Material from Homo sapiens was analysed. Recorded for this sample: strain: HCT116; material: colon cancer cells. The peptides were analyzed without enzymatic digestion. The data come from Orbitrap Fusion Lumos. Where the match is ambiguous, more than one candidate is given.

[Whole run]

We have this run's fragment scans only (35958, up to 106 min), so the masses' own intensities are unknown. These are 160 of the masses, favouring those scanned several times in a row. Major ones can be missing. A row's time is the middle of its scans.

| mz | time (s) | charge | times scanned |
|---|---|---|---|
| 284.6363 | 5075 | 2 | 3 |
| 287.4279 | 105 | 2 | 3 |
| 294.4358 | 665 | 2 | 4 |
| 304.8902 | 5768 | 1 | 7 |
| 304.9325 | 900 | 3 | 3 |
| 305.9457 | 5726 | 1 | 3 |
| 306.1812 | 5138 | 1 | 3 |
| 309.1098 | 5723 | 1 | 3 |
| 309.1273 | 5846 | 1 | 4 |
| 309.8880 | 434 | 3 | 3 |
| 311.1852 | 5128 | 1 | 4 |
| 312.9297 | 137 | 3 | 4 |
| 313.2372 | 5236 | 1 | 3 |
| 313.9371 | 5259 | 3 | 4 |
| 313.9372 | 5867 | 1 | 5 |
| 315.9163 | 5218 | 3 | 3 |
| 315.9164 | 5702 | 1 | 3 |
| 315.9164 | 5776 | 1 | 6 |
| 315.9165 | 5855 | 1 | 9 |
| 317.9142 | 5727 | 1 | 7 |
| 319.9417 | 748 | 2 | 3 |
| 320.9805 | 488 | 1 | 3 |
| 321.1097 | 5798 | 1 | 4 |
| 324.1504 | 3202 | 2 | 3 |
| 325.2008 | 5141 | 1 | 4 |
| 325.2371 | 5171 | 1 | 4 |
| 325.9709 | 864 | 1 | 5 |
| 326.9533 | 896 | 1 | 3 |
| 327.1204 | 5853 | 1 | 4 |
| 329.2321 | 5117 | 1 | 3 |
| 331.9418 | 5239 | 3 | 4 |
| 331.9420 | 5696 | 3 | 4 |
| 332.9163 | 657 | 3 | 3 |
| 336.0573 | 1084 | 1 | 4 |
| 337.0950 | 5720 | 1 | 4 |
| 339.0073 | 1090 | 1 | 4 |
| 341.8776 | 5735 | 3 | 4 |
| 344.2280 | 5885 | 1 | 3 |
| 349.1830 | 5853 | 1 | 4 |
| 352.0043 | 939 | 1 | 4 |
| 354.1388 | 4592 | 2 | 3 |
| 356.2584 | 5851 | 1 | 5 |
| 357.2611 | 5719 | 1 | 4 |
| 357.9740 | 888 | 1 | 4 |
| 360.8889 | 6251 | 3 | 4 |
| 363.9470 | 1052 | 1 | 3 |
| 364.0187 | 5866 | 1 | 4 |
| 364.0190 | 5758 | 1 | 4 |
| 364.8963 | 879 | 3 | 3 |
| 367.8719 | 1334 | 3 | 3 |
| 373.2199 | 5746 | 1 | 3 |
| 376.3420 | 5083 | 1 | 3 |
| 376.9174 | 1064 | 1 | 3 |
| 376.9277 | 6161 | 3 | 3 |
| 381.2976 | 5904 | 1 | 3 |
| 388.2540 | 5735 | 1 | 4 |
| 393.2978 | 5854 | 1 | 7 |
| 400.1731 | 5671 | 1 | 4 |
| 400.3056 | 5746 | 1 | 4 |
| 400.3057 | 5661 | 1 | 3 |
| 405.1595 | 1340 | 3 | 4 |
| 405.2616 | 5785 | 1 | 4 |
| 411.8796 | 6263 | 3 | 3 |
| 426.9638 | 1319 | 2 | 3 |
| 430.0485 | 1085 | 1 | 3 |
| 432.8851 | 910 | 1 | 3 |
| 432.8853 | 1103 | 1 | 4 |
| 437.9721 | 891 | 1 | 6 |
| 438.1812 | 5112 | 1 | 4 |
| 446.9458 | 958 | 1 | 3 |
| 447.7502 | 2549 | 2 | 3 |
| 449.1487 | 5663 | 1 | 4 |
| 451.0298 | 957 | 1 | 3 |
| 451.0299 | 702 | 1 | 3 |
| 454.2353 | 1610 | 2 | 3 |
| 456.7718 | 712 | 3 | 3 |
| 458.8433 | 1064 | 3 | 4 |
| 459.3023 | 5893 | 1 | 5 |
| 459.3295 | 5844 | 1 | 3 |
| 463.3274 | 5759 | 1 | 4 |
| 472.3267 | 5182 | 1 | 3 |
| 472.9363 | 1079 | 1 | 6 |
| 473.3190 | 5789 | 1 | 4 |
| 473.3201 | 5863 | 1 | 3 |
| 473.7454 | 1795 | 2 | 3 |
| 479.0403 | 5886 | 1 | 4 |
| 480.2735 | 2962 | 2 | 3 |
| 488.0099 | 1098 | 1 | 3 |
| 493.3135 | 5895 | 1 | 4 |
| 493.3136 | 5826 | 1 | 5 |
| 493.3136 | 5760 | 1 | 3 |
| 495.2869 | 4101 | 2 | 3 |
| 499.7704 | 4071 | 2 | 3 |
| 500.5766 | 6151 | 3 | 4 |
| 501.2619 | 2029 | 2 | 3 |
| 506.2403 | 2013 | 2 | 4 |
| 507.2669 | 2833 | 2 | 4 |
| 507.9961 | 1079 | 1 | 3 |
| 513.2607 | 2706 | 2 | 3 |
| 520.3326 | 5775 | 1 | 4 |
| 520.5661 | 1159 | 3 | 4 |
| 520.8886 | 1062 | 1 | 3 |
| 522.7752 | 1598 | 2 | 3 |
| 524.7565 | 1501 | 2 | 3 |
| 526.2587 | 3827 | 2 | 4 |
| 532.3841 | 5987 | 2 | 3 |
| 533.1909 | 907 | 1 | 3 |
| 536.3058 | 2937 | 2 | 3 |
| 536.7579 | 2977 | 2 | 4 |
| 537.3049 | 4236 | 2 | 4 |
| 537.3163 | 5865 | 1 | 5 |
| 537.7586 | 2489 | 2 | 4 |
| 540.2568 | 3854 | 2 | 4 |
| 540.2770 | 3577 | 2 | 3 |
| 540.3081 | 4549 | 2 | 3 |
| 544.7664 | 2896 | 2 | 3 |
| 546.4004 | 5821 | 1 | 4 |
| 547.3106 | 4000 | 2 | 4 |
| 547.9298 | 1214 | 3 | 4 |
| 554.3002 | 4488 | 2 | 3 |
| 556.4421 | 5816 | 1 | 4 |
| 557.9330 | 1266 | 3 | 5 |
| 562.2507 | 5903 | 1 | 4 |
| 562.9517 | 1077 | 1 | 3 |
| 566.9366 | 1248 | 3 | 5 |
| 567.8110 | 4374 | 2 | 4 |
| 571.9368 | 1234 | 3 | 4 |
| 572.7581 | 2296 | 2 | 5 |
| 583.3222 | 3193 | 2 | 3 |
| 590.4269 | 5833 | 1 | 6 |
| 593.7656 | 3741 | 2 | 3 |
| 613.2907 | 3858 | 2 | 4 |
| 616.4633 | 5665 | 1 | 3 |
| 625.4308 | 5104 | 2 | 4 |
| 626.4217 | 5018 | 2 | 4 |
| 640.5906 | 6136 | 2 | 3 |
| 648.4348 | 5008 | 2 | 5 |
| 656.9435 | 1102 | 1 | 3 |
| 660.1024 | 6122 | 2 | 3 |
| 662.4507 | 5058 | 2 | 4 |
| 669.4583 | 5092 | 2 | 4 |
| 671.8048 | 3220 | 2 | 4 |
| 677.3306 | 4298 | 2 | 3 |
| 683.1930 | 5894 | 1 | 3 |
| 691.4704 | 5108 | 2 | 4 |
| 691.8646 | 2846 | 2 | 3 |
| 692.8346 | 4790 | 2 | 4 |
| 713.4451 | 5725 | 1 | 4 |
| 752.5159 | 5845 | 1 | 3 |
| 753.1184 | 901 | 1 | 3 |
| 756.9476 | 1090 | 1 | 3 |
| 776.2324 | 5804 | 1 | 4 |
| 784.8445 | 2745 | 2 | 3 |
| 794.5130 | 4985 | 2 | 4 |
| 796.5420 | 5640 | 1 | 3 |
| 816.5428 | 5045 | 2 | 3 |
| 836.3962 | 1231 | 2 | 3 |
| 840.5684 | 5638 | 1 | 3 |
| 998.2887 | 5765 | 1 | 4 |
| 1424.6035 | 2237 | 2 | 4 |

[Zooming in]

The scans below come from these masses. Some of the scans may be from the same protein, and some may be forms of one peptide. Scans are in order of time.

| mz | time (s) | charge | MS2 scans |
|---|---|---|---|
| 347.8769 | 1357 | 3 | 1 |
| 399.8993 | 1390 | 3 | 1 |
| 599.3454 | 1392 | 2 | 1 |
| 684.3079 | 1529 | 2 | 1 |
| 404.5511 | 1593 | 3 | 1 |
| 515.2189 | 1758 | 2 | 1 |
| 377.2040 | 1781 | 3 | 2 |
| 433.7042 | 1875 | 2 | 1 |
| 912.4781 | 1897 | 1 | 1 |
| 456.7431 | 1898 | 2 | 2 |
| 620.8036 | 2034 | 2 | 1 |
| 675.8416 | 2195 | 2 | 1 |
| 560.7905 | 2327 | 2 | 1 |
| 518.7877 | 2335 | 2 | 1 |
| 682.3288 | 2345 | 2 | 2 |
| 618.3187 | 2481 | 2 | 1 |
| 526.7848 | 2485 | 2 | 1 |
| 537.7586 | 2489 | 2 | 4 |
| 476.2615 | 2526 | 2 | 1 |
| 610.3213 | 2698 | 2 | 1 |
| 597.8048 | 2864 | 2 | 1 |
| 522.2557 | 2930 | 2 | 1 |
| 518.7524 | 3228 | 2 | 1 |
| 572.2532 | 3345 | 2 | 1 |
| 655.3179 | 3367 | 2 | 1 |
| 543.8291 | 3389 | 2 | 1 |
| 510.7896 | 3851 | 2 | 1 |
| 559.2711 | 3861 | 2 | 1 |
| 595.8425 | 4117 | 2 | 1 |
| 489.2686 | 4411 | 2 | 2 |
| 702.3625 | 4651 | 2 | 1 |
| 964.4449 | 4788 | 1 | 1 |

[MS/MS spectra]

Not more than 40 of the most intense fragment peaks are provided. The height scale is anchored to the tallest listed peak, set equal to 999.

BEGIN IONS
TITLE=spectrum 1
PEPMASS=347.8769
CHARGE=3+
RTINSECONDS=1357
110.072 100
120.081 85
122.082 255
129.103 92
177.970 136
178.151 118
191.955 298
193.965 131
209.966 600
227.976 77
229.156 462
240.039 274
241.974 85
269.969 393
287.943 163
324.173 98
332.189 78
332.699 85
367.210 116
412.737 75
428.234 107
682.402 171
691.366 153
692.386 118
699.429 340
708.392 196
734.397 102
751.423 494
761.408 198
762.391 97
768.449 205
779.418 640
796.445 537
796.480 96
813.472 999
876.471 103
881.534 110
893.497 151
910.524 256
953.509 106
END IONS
Possible sequences:
  KRAKSQNPL (very likely)
Peak annotations:
813.472	b7
796.445	b7-NH3
229.156	y2
699.429	b6
910.524	b8
682.402	b6-NH3
893.497	b8-NH3

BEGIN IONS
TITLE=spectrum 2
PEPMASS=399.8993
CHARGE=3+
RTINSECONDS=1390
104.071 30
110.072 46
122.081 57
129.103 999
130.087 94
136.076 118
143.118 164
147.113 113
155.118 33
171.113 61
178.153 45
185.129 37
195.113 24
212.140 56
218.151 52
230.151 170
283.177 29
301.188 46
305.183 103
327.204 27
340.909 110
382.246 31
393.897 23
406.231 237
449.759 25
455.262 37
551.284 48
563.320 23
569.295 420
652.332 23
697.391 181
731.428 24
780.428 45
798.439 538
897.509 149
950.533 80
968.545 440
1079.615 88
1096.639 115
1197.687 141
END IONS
Possible sequences:
  TKAVTKYTSAK (near certain)
Peak annotations:
129.103	y1-H2O
798.439	y7
968.545	y9
569.295	y5
406.231	y4
697.391	y6
230.151	b2
143.118	internal-AV-CO
897.509	y8
1197.687	p
136.076	Y immonium
1096.639	y10
147.113	y1
305.183	y3
130.087	y1-NH3
1079.615	y10-NH3
950.533	y9-H2O
171.113	internal-AV
212.140	b2-H2O
218.151	y2
551.284	y5-H2O
301.188	b3
780.428	y7-H2O
382.246	b4-H2O
283.177	b3-H2O
393.897	p-H2O 3+

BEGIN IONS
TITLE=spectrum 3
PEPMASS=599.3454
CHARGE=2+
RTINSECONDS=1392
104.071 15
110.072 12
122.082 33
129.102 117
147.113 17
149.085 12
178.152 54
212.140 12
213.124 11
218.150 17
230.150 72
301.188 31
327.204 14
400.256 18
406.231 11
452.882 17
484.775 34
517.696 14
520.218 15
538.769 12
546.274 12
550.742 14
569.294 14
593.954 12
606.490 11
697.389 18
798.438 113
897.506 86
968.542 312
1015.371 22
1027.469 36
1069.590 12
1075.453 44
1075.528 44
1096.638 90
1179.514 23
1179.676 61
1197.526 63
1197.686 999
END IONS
The same neutral mass as scan 2, in a different charge state and at about the same time. Recurring here: that scan's y2, y4, y5, y6, y7, y8, y9 and y10.
Possible sequences:
  TKAVTKYTSAK (near certain)
Peak annotations:
1197.686	p
968.542	y9
129.102	y1-H2O
798.438	y7
1096.638	y10
897.506	y8
230.150	b2
484.775	y9 2+
301.188	b3
400.256	b4
697.389	y6
147.113	y1
218.150	y2
569.294	y5
212.140	b2-H2O
406.231	y4
213.124	b2-NH3

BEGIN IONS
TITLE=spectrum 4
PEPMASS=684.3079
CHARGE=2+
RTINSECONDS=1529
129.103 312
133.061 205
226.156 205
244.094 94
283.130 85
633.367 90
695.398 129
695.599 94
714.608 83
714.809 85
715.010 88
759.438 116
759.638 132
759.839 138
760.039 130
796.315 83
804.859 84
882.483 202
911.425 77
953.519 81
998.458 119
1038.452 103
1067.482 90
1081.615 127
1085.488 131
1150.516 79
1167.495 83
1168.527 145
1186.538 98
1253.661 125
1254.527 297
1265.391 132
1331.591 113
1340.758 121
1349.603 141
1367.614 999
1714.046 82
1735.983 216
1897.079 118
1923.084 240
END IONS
Possible sequences:
  LSENKSHDSSTY (near certain)
Peak annotations:
1367.614	p
1254.527	y11
1168.527	b11-H2O
1085.488	b10
998.458	b9
1038.452	y9
1186.538	b11
1067.482	b10-H2O
283.130	y2
1167.495	y10
796.315	y7
911.425	b8

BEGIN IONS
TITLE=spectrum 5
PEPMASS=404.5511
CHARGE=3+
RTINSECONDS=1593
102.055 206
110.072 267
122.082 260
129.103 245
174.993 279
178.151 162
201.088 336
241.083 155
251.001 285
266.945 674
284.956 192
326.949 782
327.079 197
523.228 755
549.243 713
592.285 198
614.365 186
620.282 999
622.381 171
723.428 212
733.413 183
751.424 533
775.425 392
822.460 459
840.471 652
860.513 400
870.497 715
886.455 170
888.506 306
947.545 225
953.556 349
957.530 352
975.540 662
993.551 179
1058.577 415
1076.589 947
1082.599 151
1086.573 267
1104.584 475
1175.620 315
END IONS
Possible sequences:
  EEIHRKLSEA (very likely)
Peak annotations:
975.540	b8-H2O
840.471	y7
1104.584	b9-H2O
822.460	y7-H2O
775.425	b6-H2O
953.556	y8
201.088	y2-H2O
888.506	b7-H2O
110.072	H immonium
102.055	a1
993.551	b8
241.083	b2-H2O
1082.599	y9

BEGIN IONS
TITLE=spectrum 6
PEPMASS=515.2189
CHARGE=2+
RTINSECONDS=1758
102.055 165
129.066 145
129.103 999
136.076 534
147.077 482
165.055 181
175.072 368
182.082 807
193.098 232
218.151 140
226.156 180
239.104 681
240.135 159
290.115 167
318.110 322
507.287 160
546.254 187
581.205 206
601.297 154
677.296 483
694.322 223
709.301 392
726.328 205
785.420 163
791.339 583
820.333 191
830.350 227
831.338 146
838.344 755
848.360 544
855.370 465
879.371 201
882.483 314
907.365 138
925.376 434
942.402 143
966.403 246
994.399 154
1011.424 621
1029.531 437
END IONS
Possible sequences:
  SSEKGGMNGY (near certain)
Peak annotations:
182.082	y1
838.344	y8-NH3
239.104	y2
791.339	b8
848.360	b9
136.076	Y immonium
677.296	b7
147.077	a2
855.370	y8
925.376	y9-NH3
709.301	y7-NH3
175.072	b2
830.350	b9-H2O
581.205	y6-NH3
726.328	y7
546.254	b6
102.055	E immonium
831.338	b9-NH3
942.402	y9

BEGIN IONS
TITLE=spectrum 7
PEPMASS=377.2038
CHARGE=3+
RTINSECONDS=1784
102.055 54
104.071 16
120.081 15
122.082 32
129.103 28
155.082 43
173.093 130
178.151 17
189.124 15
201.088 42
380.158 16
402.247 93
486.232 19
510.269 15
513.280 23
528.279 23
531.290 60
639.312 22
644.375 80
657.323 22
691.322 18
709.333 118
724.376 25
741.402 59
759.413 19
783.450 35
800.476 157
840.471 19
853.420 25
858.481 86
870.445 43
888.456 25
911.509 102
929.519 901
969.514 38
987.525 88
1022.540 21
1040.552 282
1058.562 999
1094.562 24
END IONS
Possible sequences:
  AEERIEGRVA (near certain)
Peak annotations:
1058.562	y9
929.519	y8
1040.552	b9
800.476	y7
173.093	a2
911.509	y8-H2O
402.247	y4
644.375	y6
531.290	y5
102.055	E immonium
201.088	b2
783.450	y7-NH3
528.279	internal-EERI
513.280	y5-H2O
1022.540	b9-H2O
486.232	b4
189.124	y2

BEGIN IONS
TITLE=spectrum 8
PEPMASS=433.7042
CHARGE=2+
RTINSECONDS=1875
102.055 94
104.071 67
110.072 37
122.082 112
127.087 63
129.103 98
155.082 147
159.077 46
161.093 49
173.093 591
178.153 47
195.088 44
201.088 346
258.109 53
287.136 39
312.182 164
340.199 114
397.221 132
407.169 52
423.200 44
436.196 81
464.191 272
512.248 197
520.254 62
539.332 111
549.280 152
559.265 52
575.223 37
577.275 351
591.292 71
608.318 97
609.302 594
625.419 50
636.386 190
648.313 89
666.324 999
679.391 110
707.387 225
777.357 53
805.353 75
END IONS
Possible sequences:
  AEGPDGHLA (near certain)
Peak annotations:
666.324	y7
609.302	y6
173.093	a2
201.088	b2
512.248	y5
155.082	internal-GP
397.221	y4
340.199	y3
102.055	E immonium
648.313	y7-H2O
591.292	y6-H2O
127.087	internal-GP-CO
520.254	internal-PDGHL
258.109	b3
777.357	b8
407.169	internal-PDGH
423.200	internal-DGHL
195.088	internal-GH
110.072	H immonium

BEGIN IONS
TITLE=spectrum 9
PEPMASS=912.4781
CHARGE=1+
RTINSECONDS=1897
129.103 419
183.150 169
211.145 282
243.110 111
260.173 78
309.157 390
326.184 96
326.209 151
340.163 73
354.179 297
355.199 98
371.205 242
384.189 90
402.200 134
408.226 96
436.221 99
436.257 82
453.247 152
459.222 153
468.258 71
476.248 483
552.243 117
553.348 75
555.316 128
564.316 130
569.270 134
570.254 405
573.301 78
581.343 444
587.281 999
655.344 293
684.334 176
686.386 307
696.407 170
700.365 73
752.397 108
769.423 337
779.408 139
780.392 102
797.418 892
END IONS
Possible sequences:
  SEKGGQPLP (near certain)
Peak annotations:
587.281	b6
797.418	b8
570.254	b6-NH3
769.423	a8
211.145	y2-H2O
371.205	internal-KGGQ
684.334	b7
696.407	y7
459.222	b5
326.209	y3
779.408	b8-H2O
569.270	b6-H2O
402.200	b4
243.110	internal-GGQ
780.392	b8-NH3
384.189	b4-H2O
436.257	y4-H2O
340.163	internal-GGQP

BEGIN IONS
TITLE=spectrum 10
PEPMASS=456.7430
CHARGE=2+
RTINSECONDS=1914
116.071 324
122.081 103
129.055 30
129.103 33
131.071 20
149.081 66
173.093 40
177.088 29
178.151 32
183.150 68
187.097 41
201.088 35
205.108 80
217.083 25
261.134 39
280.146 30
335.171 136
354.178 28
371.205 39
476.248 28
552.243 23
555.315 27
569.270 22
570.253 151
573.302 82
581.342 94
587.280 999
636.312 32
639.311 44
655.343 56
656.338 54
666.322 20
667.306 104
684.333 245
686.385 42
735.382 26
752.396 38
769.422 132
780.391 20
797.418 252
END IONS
Same neutral mass as scan 9, in a different charge state and at about the same time. Recurring here: scan 9's b6, b7 and b8.
Possible sequences:
  SEKGGQPLP (very likely)
Peak annotations:
587.280	b6
116.071	y1
797.418	b8
684.333	b7
570.253	b6-NH3
769.422	a8
667.306	b7-NH3
656.338	a7
371.205	internal-KGGQ
217.083	b2
569.270	b6-H2O
780.391	b8-NH3
666.322	b7-H2O

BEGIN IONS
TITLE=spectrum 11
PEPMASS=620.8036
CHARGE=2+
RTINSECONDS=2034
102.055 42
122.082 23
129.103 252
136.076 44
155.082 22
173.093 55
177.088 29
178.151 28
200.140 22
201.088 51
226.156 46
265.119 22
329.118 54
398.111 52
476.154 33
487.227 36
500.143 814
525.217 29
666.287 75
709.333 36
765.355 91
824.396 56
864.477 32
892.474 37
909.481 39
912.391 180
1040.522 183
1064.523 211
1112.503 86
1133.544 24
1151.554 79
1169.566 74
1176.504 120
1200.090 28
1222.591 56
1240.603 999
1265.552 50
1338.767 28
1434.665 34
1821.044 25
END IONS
Possible sequences:
  AEMKRLYGDSA (near certain)
Peak annotations:
1240.603	p
1064.523	b9
1040.522	y9
1151.554	b10
1169.566	y10
173.093	a2
201.088	b2
136.076	Y immonium
102.055	E immonium
909.481	y8
892.474	b7
864.477	a7
177.088	y2
1133.544	b10-H2O

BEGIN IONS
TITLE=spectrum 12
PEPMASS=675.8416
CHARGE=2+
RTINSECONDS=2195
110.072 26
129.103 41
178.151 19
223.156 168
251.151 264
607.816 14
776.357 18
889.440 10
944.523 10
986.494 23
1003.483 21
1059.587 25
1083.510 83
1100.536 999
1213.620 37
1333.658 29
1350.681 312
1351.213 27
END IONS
Possible sequences:
  HLPNLTEEQRN (near certain)
Peak annotations:
1100.536	y9
1350.681	p
251.151	b2
223.156	a2
1083.510	y9-NH3
1213.620	y10
110.072	H immonium
1003.483	y8
776.357	y6
889.440	y7

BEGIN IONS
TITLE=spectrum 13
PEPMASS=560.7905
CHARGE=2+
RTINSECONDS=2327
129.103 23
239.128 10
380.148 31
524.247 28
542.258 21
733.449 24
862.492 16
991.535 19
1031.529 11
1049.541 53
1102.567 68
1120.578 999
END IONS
Possible sequences:
  EEEFRRLAA (very likely)
Peak annotations:
1120.578	p
733.449	y6
991.535	y8
862.492	y7
1031.529	b8

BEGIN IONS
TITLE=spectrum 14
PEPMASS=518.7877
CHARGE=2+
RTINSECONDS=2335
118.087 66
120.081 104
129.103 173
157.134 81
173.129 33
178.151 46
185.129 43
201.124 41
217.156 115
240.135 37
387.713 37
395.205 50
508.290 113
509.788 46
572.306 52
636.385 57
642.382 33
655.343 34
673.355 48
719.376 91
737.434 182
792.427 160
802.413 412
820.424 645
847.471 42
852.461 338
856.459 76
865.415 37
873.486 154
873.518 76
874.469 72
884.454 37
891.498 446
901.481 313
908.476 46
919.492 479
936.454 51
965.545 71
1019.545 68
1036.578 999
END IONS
Possible sequences:
  KEKADFTVV (near certain)
Peak annotations:
1036.578	p
820.424	b7
919.492	b8
891.498	a8
802.413	b7-H2O
901.481	b8-H2O
792.427	a7
217.156	y2
120.081	F immonium
719.376	b6
118.087	y1
572.306	b5
908.476	y8
509.788	p-H2O 2+
201.124	internal-TV
240.135	b2-H2O
173.129	internal-TV-CO
Looks chimeric with: ALDTKIGRY/2 at m/z 518.79, with b2 185.129, y3 395.205, y4 508.290, y5 636.385, b6 642.382, y6 737.434, y7 852.461, y8 965.545

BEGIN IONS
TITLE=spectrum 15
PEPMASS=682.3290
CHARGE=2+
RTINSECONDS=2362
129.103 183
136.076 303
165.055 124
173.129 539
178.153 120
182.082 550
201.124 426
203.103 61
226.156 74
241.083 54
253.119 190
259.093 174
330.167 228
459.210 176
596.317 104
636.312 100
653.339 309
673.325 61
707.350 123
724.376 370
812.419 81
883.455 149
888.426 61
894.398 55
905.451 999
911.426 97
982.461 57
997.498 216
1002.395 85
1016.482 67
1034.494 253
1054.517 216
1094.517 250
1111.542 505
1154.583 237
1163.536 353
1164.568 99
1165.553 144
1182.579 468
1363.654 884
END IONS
Possible sequences:
  SLEEPKQANGGAY (near certain)
Peak annotations:
905.451	y9
1363.654	p
182.082	y1
173.129	a2
1111.542	b11
1182.579	b12
201.124	b2
1163.536	y11
136.076	Y immonium
1034.494	y10
1094.517	b11-NH3
1154.583	a12
330.167	b3
997.498	b9
1054.517	b10
253.119	y2
459.210	b4
259.093	internal-EE
883.455	b8
1165.553	b12-NH3
596.317	internal-PKQANG
1164.568	b12-H2O
812.419	b7
226.156	internal-PK
1016.482	y10-H2O
673.325	p-H2O 2+
888.426	y9-NH3
241.083	internal-EE-H2O

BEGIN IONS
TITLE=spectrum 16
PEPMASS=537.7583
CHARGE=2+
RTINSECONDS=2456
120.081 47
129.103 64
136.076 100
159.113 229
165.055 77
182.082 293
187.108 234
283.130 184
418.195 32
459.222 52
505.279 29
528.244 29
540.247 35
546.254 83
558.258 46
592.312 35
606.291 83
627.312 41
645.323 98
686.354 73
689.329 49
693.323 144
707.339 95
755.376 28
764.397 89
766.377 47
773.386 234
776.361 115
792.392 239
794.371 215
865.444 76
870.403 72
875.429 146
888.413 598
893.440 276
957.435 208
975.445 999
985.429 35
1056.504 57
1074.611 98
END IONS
Possible sequences:
  VSDSKQFTY (near certain)
Peak annotations:
975.445	y8
888.413	y7
182.082	y1
893.440	b8
792.392	b7
187.108	b2
773.386	y6
159.113	a2
957.435	y8-H2O
283.130	y2
875.429	b8-H2O
136.076	Y immonium
645.323	b6
764.397	a7
865.444	a8
686.354	y5
870.403	y7-H2O
459.222	internal-DSKQ
120.081	F immonium
558.258	y4
627.312	b6-H2O
540.247	y4-H2O
418.195	internal-SDSK
505.279	internal-KQFT
755.376	y6-H2O

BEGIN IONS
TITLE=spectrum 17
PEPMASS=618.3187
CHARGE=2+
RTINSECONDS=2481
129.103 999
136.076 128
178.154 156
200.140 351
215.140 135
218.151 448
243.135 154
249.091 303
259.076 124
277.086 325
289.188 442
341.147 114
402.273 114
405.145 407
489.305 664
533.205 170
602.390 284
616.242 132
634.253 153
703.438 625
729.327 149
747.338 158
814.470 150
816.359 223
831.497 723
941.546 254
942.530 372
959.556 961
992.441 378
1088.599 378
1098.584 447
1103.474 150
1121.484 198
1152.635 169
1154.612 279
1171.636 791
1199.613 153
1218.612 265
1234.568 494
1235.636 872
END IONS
Possible sequences:
  M[+15.9949]EQQTLSIAKA (toss-up)
  M[+15.9949]EQQTISIAKA (toss-up)
Mass alone cannot separate the I and L versions.
Peak annotations (top candidate):
959.556	y9
1235.636	p
831.497	y8
489.305	y5
703.438	y7
218.151	y2
289.188	y3
405.145	b3
1088.599	y10
942.530	y9-NH3
200.140	y2-H2O
277.086	b2
249.091	a2
602.390	y6
941.546	y9-H2O
816.359	b7-H2O
533.205	b4
747.338	b6
634.253	b5
814.470	y8-NH3
729.327	b6-H2O
215.140	internal-TL
616.242	b5-H2O
259.076	b2-H2O
402.273	y4
341.147	b3-CH4SO

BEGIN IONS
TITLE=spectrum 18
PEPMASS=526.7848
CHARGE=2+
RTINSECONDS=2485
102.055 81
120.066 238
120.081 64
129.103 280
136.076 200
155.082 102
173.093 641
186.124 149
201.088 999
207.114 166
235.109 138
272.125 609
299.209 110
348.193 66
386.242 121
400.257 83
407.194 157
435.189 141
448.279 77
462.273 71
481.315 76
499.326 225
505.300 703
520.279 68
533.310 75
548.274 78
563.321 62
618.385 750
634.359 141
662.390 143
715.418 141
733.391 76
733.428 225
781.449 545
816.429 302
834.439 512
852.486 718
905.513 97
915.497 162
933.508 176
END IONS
Possible sequences:
  AEAYLGKTVT (near certain)
Peak annotations:
201.088	b2
618.385	y6
852.486	y8
505.300	y5
173.093	a2
272.125	b3
781.449	y7
834.439	b8
816.429	b8-H2O
120.066	y1
136.076	Y immonium
933.508	b9
207.114	internal-AY-CO
915.497	b9-H2O
407.194	a4
186.124	internal-GK
435.189	b4
235.109	internal-AY
386.242	internal-GKTV
299.209	internal-LGK
905.513	a9
400.257	internal-LGKT
102.055	y1-H2O
548.274	b5
448.279	y4
733.391	b7
462.273	internal-YLGK
520.279	a5
348.193	internal-AYL

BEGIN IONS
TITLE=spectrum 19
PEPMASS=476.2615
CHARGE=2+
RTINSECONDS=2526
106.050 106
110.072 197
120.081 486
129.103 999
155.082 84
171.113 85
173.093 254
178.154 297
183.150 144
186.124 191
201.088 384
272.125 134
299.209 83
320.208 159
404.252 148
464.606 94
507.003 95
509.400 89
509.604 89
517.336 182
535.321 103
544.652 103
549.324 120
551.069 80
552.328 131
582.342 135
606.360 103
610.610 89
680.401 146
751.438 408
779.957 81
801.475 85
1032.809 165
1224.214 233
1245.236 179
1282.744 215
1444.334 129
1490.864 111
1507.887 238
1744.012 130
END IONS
Against scan 18, the neutral mass is about 101.05 Da lighter. Recurring here: scan 18's b2 and b3. Shifted by that mass: that scan's y5 to 404.252 (y4 here), y6 to 517.336 (y5 here), y7 to 680.401 (y6 here), y8 to 751.438 (y7 here).
Possible sequences:
  AEAYLGKTV (near certain)
Peak annotations:
751.438	y7
201.088	b2
173.093	a2
517.336	y5
404.252	y4
680.401	y6
272.125	b3
299.209	internal-LGK

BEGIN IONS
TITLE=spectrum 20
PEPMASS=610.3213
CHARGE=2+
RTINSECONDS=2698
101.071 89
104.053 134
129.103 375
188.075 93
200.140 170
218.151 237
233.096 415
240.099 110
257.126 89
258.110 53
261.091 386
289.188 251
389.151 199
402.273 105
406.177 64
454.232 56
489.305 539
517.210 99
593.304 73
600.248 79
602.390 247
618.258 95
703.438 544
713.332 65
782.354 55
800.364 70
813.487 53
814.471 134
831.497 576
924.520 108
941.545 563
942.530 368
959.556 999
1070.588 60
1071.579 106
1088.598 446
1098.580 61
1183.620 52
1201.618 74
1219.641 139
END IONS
Possible sequences:
  MEQQTLSIAKA (toss-up)
  MEQQTISIAKA (toss-up)
Mass alone cannot separate the I and L versions.
Peak annotations (top candidate):
959.556	y9
831.497	y8
941.545	y9-H2O
703.438	y7
489.305	y5
1088.598	y10
233.096	a2
261.091	b2
942.530	y9-NH3
289.188	y3
602.390	y6
218.151	y2
389.151	b3
200.140	y2-H2O
1219.641	p
104.053	M immonium
814.471	y8-NH3
240.099	internal-EQ-H2O
1071.579	y10-NH3
402.273	y4
517.210	b4
618.258	b5
101.071	Q immonium
257.126	internal-QQ
600.248	b5-H2O
800.364	b7-H2O
713.332	b6-H2O
1070.588	y10-H2O
258.110	internal-EQ
813.487	y8-H2O

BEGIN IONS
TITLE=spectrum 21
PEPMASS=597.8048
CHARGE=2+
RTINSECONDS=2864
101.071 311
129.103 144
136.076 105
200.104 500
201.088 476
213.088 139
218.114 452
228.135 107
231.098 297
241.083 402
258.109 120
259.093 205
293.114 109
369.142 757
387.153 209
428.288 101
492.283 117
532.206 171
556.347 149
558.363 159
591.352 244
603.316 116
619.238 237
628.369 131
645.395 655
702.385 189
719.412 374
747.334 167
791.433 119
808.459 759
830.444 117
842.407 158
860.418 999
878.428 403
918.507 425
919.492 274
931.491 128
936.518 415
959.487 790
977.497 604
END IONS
Possible sequences:
  EEQYSKLVQA (near certain)
Peak annotations:
860.418	b7-H2O
959.487	b8-H2O
808.459	y7
369.142	b3-H2O
645.395	y6
977.497	b8
200.104	y2-H2O
201.088	y2-NH3
218.114	y2
918.507	y8-H2O
936.518	y8
878.428	b7
241.083	b2-H2O
101.071	Q immonium
231.098	a2
919.492	y8-NH3
619.238	b5-H2O
387.153	b3
259.093	b2
532.206	b4-H2O
747.334	b6-H2O
558.363	y5
628.369	y6-NH3
258.109	internal-EQ
791.433	y7-NH3
492.283	internal-YSKL
228.135	internal-VQ
136.076	Y immonium
428.288	internal-SKLV

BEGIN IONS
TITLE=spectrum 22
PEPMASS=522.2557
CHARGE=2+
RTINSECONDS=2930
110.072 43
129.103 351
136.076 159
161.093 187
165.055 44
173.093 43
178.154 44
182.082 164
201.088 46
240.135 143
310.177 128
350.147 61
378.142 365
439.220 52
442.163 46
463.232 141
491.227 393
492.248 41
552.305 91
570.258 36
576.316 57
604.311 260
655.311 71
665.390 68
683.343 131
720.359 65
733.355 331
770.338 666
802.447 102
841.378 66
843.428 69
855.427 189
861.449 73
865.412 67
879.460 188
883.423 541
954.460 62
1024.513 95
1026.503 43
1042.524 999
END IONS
Possible sequences:
  AEKYYDLAA (near certain)
Peak annotations:
770.338	b6
883.423	b7
855.427	a7
161.093	y2
136.076	Y immonium
655.311	b5
843.428	y7
865.412	b7-H2O
954.460	b8
201.088	b2
442.163	internal-YYD
173.093	a2
492.248	b4
570.258	internal-KYYD

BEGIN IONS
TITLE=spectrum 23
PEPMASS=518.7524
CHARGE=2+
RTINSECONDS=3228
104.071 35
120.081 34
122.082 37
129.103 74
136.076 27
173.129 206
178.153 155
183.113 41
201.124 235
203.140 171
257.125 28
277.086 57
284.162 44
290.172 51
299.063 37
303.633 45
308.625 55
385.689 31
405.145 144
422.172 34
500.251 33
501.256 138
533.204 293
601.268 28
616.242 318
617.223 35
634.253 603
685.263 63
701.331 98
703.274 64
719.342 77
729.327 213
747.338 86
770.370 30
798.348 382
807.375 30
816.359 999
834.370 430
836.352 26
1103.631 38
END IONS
Possible sequences:
  M[+15.9949]EQQTLSIA (toss-up)
  M[+15.9949]EQQTISIA (toss-up)
Mass alone cannot separate the I and L versions.
Peak annotations (top candidate):
816.359	b7-H2O
634.253	b5
834.370	b7
616.242	b5-H2O
533.204	b4
201.124	internal-LS
729.327	b6-H2O
173.129	internal-LS-CO
203.140	y2
405.145	b3
747.338	b6
719.342	a6
277.086	b2
290.172	y3
183.113	internal-LS-H2O
617.223	b5-NH3
770.370	b7-CH4SO
257.125	internal-QQ

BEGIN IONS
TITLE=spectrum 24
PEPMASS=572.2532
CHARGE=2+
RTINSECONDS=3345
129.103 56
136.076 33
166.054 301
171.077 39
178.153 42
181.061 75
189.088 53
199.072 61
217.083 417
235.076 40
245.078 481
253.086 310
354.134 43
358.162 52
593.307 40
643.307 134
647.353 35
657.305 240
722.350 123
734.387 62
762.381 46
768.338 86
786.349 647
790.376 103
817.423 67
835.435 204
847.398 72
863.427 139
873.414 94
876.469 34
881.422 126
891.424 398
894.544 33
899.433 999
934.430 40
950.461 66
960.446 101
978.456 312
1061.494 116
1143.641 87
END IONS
Possible sequences:
  DELERFTSM[+15.9949] (near certain)
Peak annotations:
899.433	y7
786.349	y6
245.078	b2
217.083	a2
891.424	b7
978.456	b8
253.086	y2
166.054	y1
657.305	y5
835.435	y7-CH4SO
863.427	a7
643.307	b5
881.422	y7-H2O
722.350	y6-CH4SO
790.376	b6
960.446	b8-H2O
873.414	b7-H2O
768.338	y6-H2O
950.461	a8
189.088	y2-CH4SO
358.162	b3
762.381	a6
354.134	y3
593.307	y5-CH4SO
235.076	y2-H2O

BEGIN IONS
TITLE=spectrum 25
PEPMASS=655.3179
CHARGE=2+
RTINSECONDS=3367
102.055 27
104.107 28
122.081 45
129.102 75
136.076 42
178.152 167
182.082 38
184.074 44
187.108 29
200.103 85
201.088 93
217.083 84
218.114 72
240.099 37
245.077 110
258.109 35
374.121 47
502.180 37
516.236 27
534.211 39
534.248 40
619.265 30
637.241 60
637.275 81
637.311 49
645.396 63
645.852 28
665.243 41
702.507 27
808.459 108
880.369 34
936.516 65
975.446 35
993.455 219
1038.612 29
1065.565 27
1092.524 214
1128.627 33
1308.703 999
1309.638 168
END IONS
Compared with scan 21, the neutral mass is about 115.03 Da heavier. Shared peaks include that scan's y2, y6, y7 and y8. Shifted by that mass: that scan's b2 to 374.121 (b3 here), b3 to 502.180 (b4 here), b7 to 993.455 (b8 here), b8 to 1092.524 (b9 here).
Possible sequences:
  DEEQYSKLVQA (near certain)
Peak annotations:
993.455	b8
1092.524	b9
1309.638	p
245.077	b2
808.459	y7
201.088	y2-NH3
200.103	y2-H2O
217.083	a2
218.114	y2
936.516	y8
645.396	y6
374.121	b3
136.076	Y immonium
665.243	b5
502.180	b4
975.446	b8-H2O
880.369	b7
102.055	E immonium
1065.565	y9

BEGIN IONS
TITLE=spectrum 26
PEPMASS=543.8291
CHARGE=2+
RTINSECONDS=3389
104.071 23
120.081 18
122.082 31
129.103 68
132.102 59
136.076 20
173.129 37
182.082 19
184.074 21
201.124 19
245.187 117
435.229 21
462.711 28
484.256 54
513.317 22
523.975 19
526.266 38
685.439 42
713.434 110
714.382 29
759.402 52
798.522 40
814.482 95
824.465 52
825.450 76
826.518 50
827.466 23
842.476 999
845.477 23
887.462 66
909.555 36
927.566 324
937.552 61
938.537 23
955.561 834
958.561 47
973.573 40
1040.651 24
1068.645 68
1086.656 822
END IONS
Possible sequences:
  KLRDSLELL (near certain)
Peak annotations:
842.476	b7
955.561	b8
1086.656	p
927.566	a8
245.187	y2
713.434	b6
814.482	a7
825.450	b7-NH3
937.552	b8-H2O
132.102	y1
824.465	b7-H2O
958.561	y8
685.439	a6
173.129	internal-SL-CO
827.466	y7-H2O
938.537	b8-NH3
845.477	y7
513.317	b4
201.124	internal-SL

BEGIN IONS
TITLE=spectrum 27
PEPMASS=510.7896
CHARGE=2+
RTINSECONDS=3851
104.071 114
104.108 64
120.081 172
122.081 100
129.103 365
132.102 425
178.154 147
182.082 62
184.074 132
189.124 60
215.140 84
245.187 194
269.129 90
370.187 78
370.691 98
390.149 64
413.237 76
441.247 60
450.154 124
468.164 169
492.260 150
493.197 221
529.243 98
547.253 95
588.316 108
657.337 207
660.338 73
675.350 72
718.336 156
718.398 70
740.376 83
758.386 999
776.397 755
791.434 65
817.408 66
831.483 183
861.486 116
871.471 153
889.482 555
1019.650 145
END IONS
Possible sequences:
  KTPNFSTLL (near certain)
Peak annotations:
758.386	b7-H2O
776.397	b7
889.482	b8
132.102	y1
657.337	b6-H2O
245.187	y2
120.081	F immonium
871.471	b8-H2O
861.486	a8
588.316	b5
547.253	internal-PNFST
215.140	internal-TL
660.338	internal-PNFSTL
675.350	b6
791.434	y7
441.247	b4

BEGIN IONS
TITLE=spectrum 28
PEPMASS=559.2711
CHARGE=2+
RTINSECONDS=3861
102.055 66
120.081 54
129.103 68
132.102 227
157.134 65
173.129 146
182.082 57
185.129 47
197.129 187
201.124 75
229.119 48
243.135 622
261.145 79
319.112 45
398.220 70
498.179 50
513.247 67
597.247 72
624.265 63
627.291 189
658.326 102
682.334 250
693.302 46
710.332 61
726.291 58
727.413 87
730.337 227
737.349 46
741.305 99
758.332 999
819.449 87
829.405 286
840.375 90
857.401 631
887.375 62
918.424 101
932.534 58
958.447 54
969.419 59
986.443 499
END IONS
Possible sequences:
  FLHDNMVEI (very likely)
Peak annotations:
758.332	b6
857.401	b7
243.135	y2-H2O
986.443	b8
829.405	a7
132.102	y1
730.337	a6
627.291	b5
741.305	b6-NH3
840.375	b7-NH3
261.145	y2
201.124	internal-VE-CO
398.220	b3
513.247	b4
102.055	E immonium
969.419	b8-NH3
958.447	a8
120.081	F immonium
498.179	internal-HDNM
229.119	internal-VE

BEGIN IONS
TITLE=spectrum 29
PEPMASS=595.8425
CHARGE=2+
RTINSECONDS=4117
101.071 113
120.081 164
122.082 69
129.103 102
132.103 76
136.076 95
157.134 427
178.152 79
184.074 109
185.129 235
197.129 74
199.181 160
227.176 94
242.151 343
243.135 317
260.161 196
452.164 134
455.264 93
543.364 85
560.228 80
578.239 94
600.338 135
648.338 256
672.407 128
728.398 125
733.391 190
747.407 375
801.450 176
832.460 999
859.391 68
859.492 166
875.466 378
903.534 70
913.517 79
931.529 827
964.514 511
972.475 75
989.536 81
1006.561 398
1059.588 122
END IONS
Possible sequences:
  ALFGKTDVVQI (near certain)
Peak annotations:
832.460	b8
931.529	b9
157.134	a2
1006.561	y9
242.151	y2-H2O
243.135	y2-NH3
185.129	b2
260.161	y2
733.391	b7
859.492	y8
120.081	F immonium
1059.588	b10
101.071	Q immonium
989.536	y9-NH3
913.517	b9-H2O
132.103	y1
903.534	a9

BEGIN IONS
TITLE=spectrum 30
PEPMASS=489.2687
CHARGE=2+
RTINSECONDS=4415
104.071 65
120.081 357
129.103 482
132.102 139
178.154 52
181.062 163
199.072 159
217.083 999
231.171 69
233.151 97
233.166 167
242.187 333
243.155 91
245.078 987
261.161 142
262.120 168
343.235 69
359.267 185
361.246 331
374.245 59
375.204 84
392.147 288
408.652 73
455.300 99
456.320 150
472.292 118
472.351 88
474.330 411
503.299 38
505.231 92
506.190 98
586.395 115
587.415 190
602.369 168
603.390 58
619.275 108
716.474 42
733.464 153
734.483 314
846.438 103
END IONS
Possible sequences:
  DEFNIKVL (very likely)
Peak annotations:
217.083	a2
245.078	b2
120.081	F immonium
242.187	internal-IK
392.147	b3
359.267	y3
262.120	internal-FN
733.464	y6
132.102	y1
586.395	y5
619.275	b5
846.438	b7
455.300	internal-NIKV
506.190	b4
472.351	y4
375.204	internal-FNI
231.171	y2
503.299	internal-FNIK

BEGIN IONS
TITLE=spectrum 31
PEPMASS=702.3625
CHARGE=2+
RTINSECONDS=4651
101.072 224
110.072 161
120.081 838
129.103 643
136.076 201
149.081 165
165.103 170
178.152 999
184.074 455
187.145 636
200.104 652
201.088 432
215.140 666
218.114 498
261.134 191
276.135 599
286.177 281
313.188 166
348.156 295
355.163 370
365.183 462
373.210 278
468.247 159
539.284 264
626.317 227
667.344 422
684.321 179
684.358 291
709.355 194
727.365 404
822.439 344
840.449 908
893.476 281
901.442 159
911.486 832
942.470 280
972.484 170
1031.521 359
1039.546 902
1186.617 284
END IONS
Possible sequences:
  TLASPEQLAQFQA (near certain)
Peak annotations:
840.449	b8
1039.546	b10
120.081	F immonium
911.486	b9
215.140	b2
200.104	y2-H2O
187.145	a2
276.135	internal-QF
218.114	y2
365.183	y3
201.088	y2-NH3
667.344	internal-PEQLAQ
727.365	b7
355.163	internal-PEQ
1031.521	y9
822.439	b8-H2O
348.156	y3-NH3
1186.617	b11
893.476	b9-H2O
286.177	b3
373.210	b4
539.284	internal-PEQLA
101.072	Q immonium
709.355	b7-H2O
313.188	internal-QLA
468.247	internal-PEQL

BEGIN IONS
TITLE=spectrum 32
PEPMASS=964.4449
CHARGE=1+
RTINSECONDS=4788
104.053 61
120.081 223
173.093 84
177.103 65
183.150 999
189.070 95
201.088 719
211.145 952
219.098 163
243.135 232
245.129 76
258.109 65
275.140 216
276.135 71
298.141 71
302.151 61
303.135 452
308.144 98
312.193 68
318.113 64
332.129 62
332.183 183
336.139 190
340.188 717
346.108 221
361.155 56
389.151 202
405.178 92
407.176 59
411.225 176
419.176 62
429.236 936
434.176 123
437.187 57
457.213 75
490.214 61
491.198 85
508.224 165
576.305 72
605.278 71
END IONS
Possible sequences:
  AEMGFPLEA (near certain)
Peak annotations:
429.236	y4
201.088	b2
340.188	internal-PLE
120.081	F immonium
389.151	b4
336.139	internal-MGF
332.183	y3
411.225	y4-H2O
219.098	y2
173.093	a2
576.305	y5
318.113	internal-EMG
332.129	b3
302.151	internal-GFP
104.053	M immonium
361.155	a4

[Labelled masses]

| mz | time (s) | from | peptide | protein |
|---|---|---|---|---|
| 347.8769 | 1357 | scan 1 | KRAKSQNPL | DDX56 |
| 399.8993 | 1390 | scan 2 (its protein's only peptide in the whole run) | TKAVTKYTSAK | H2BC11 (or a close relative) (rests on one peptide) |
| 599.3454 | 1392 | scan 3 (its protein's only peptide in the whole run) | TKAVTKYTSAK | H2BC11 (or a close relative) (rests on one peptide) |
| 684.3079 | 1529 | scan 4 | LSENKSHDSSTY | THOC2 |
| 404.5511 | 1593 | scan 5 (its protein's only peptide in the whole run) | EEIHRKLSEA | GPS1 (rests on one peptide) |
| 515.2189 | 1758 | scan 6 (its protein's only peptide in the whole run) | SSEKGGMNGY | SPATS2 (rests on one peptide) |
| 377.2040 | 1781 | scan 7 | AEERIEGRVA | VPS16 |
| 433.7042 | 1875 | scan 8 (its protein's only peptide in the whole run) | AEGPDGHLA | OVOL2 (rests on one peptide) |
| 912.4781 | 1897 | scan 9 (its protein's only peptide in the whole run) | SEKGGQPLP | GGNBP2 (rests on one peptide) |
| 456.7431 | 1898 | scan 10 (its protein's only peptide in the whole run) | SEKGGQPLP | GGNBP2 (rests on one peptide) |
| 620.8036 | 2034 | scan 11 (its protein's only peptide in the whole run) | AEMKRLYGDSA | GEMIN8 (rests on one peptide) |
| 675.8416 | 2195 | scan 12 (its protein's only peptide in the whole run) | HLPNLTEEQRN | spa of Staphylococcus aureus, a contaminant (rests on one peptide) |
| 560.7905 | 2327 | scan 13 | EEEFRRLAA | MCM5 |
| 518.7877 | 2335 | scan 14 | KEKADFTVV | LIG3 |
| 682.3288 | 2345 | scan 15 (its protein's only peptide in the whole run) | SLEEPKQANGGAY | SDC1 (rests on one peptide) |
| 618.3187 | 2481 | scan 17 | M[+15.9949]EQQTLSIAKA (I or L uncertain) | MCM5 (or a close relative) |
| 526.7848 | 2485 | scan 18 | AEAYLGKTVT | HSPA8 |
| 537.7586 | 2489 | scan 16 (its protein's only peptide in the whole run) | VSDSKQFTY | NFKB2 (rests on one peptide) |
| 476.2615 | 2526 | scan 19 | AEAYLGKTV | HSPA8 |
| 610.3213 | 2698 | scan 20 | MEQQTLSIAKA (I or L uncertain) | MCM5 (or a close relative) |
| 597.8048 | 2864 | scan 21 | EEQYSKLVQA | POLA1 |
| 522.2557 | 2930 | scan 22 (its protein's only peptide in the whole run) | AEKYYDLAA | TMTC2 (rests on one peptide) |
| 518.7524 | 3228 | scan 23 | M[+15.9949]EQQTLSIA (I or L uncertain) | MCM5 (or a close relative) |
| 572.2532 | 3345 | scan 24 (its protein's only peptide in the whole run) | DELERFTSM[+15.9949] | DIAPH1 (rests on one peptide) |
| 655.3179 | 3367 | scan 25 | DEEQYSKLVQA | POLA1 |
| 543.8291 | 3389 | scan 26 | KLRDSLELL | DDX56 |
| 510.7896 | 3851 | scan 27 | KTPNFSTLL | THOC2 |
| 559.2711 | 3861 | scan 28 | FLHDNMVEI | LIG3 |
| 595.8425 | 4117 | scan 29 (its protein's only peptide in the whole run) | ALFGKTDVVQI | ANKS1A (rests on one peptide) |
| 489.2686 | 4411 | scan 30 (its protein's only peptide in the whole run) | DEFNIKVL | CYTH3 (rests on one peptide) |
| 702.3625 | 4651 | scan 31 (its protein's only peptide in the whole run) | TLASPEQLAQFQA | TSC22D1 (rests on one peptide) |
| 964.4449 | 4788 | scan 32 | AEMGFPLEA | USP13 |

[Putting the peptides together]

- Scans 1 and 26: 2 peptides of Probable ATP-dependent RNA helicase DDX56 (DDX56, Q9NY93). These scans cover residues 155-163 and 522-530 of its 547 residues.
- Scans 4 and 27: 2 peptides of THO complex subunit 2 (THOC2, Q8NI27). These scans cover residues 31-42 and 1007-1015 of its 1593 residues.
- Scans 13, 17, 20 and 23: 3 peptides of DNA replication licensing factor MCM5 (MCM5, P33992). These scans cover residues 319-327 and 462-472 of its 734 residues. 2 of the peptides could also come from a close relative.
- Scans 14 and 28: 2 peptides of DNA ligase 3 (LIG3, P49916). These scans cover residues 616-624 and 833-841 of its 1009 residues.
- Scans 18 and 19: 2 peptides of Heat shock cognate 71 kDa protein (HSPA8, P11142). These scans cover residues 131-140 of its 646 residues.
- Scans 21 and 25: 2 peptides of DNA polymerase alpha catalytic subunit (POLA1, P09884). These scans cover residues 62-72 of its 1462 residues.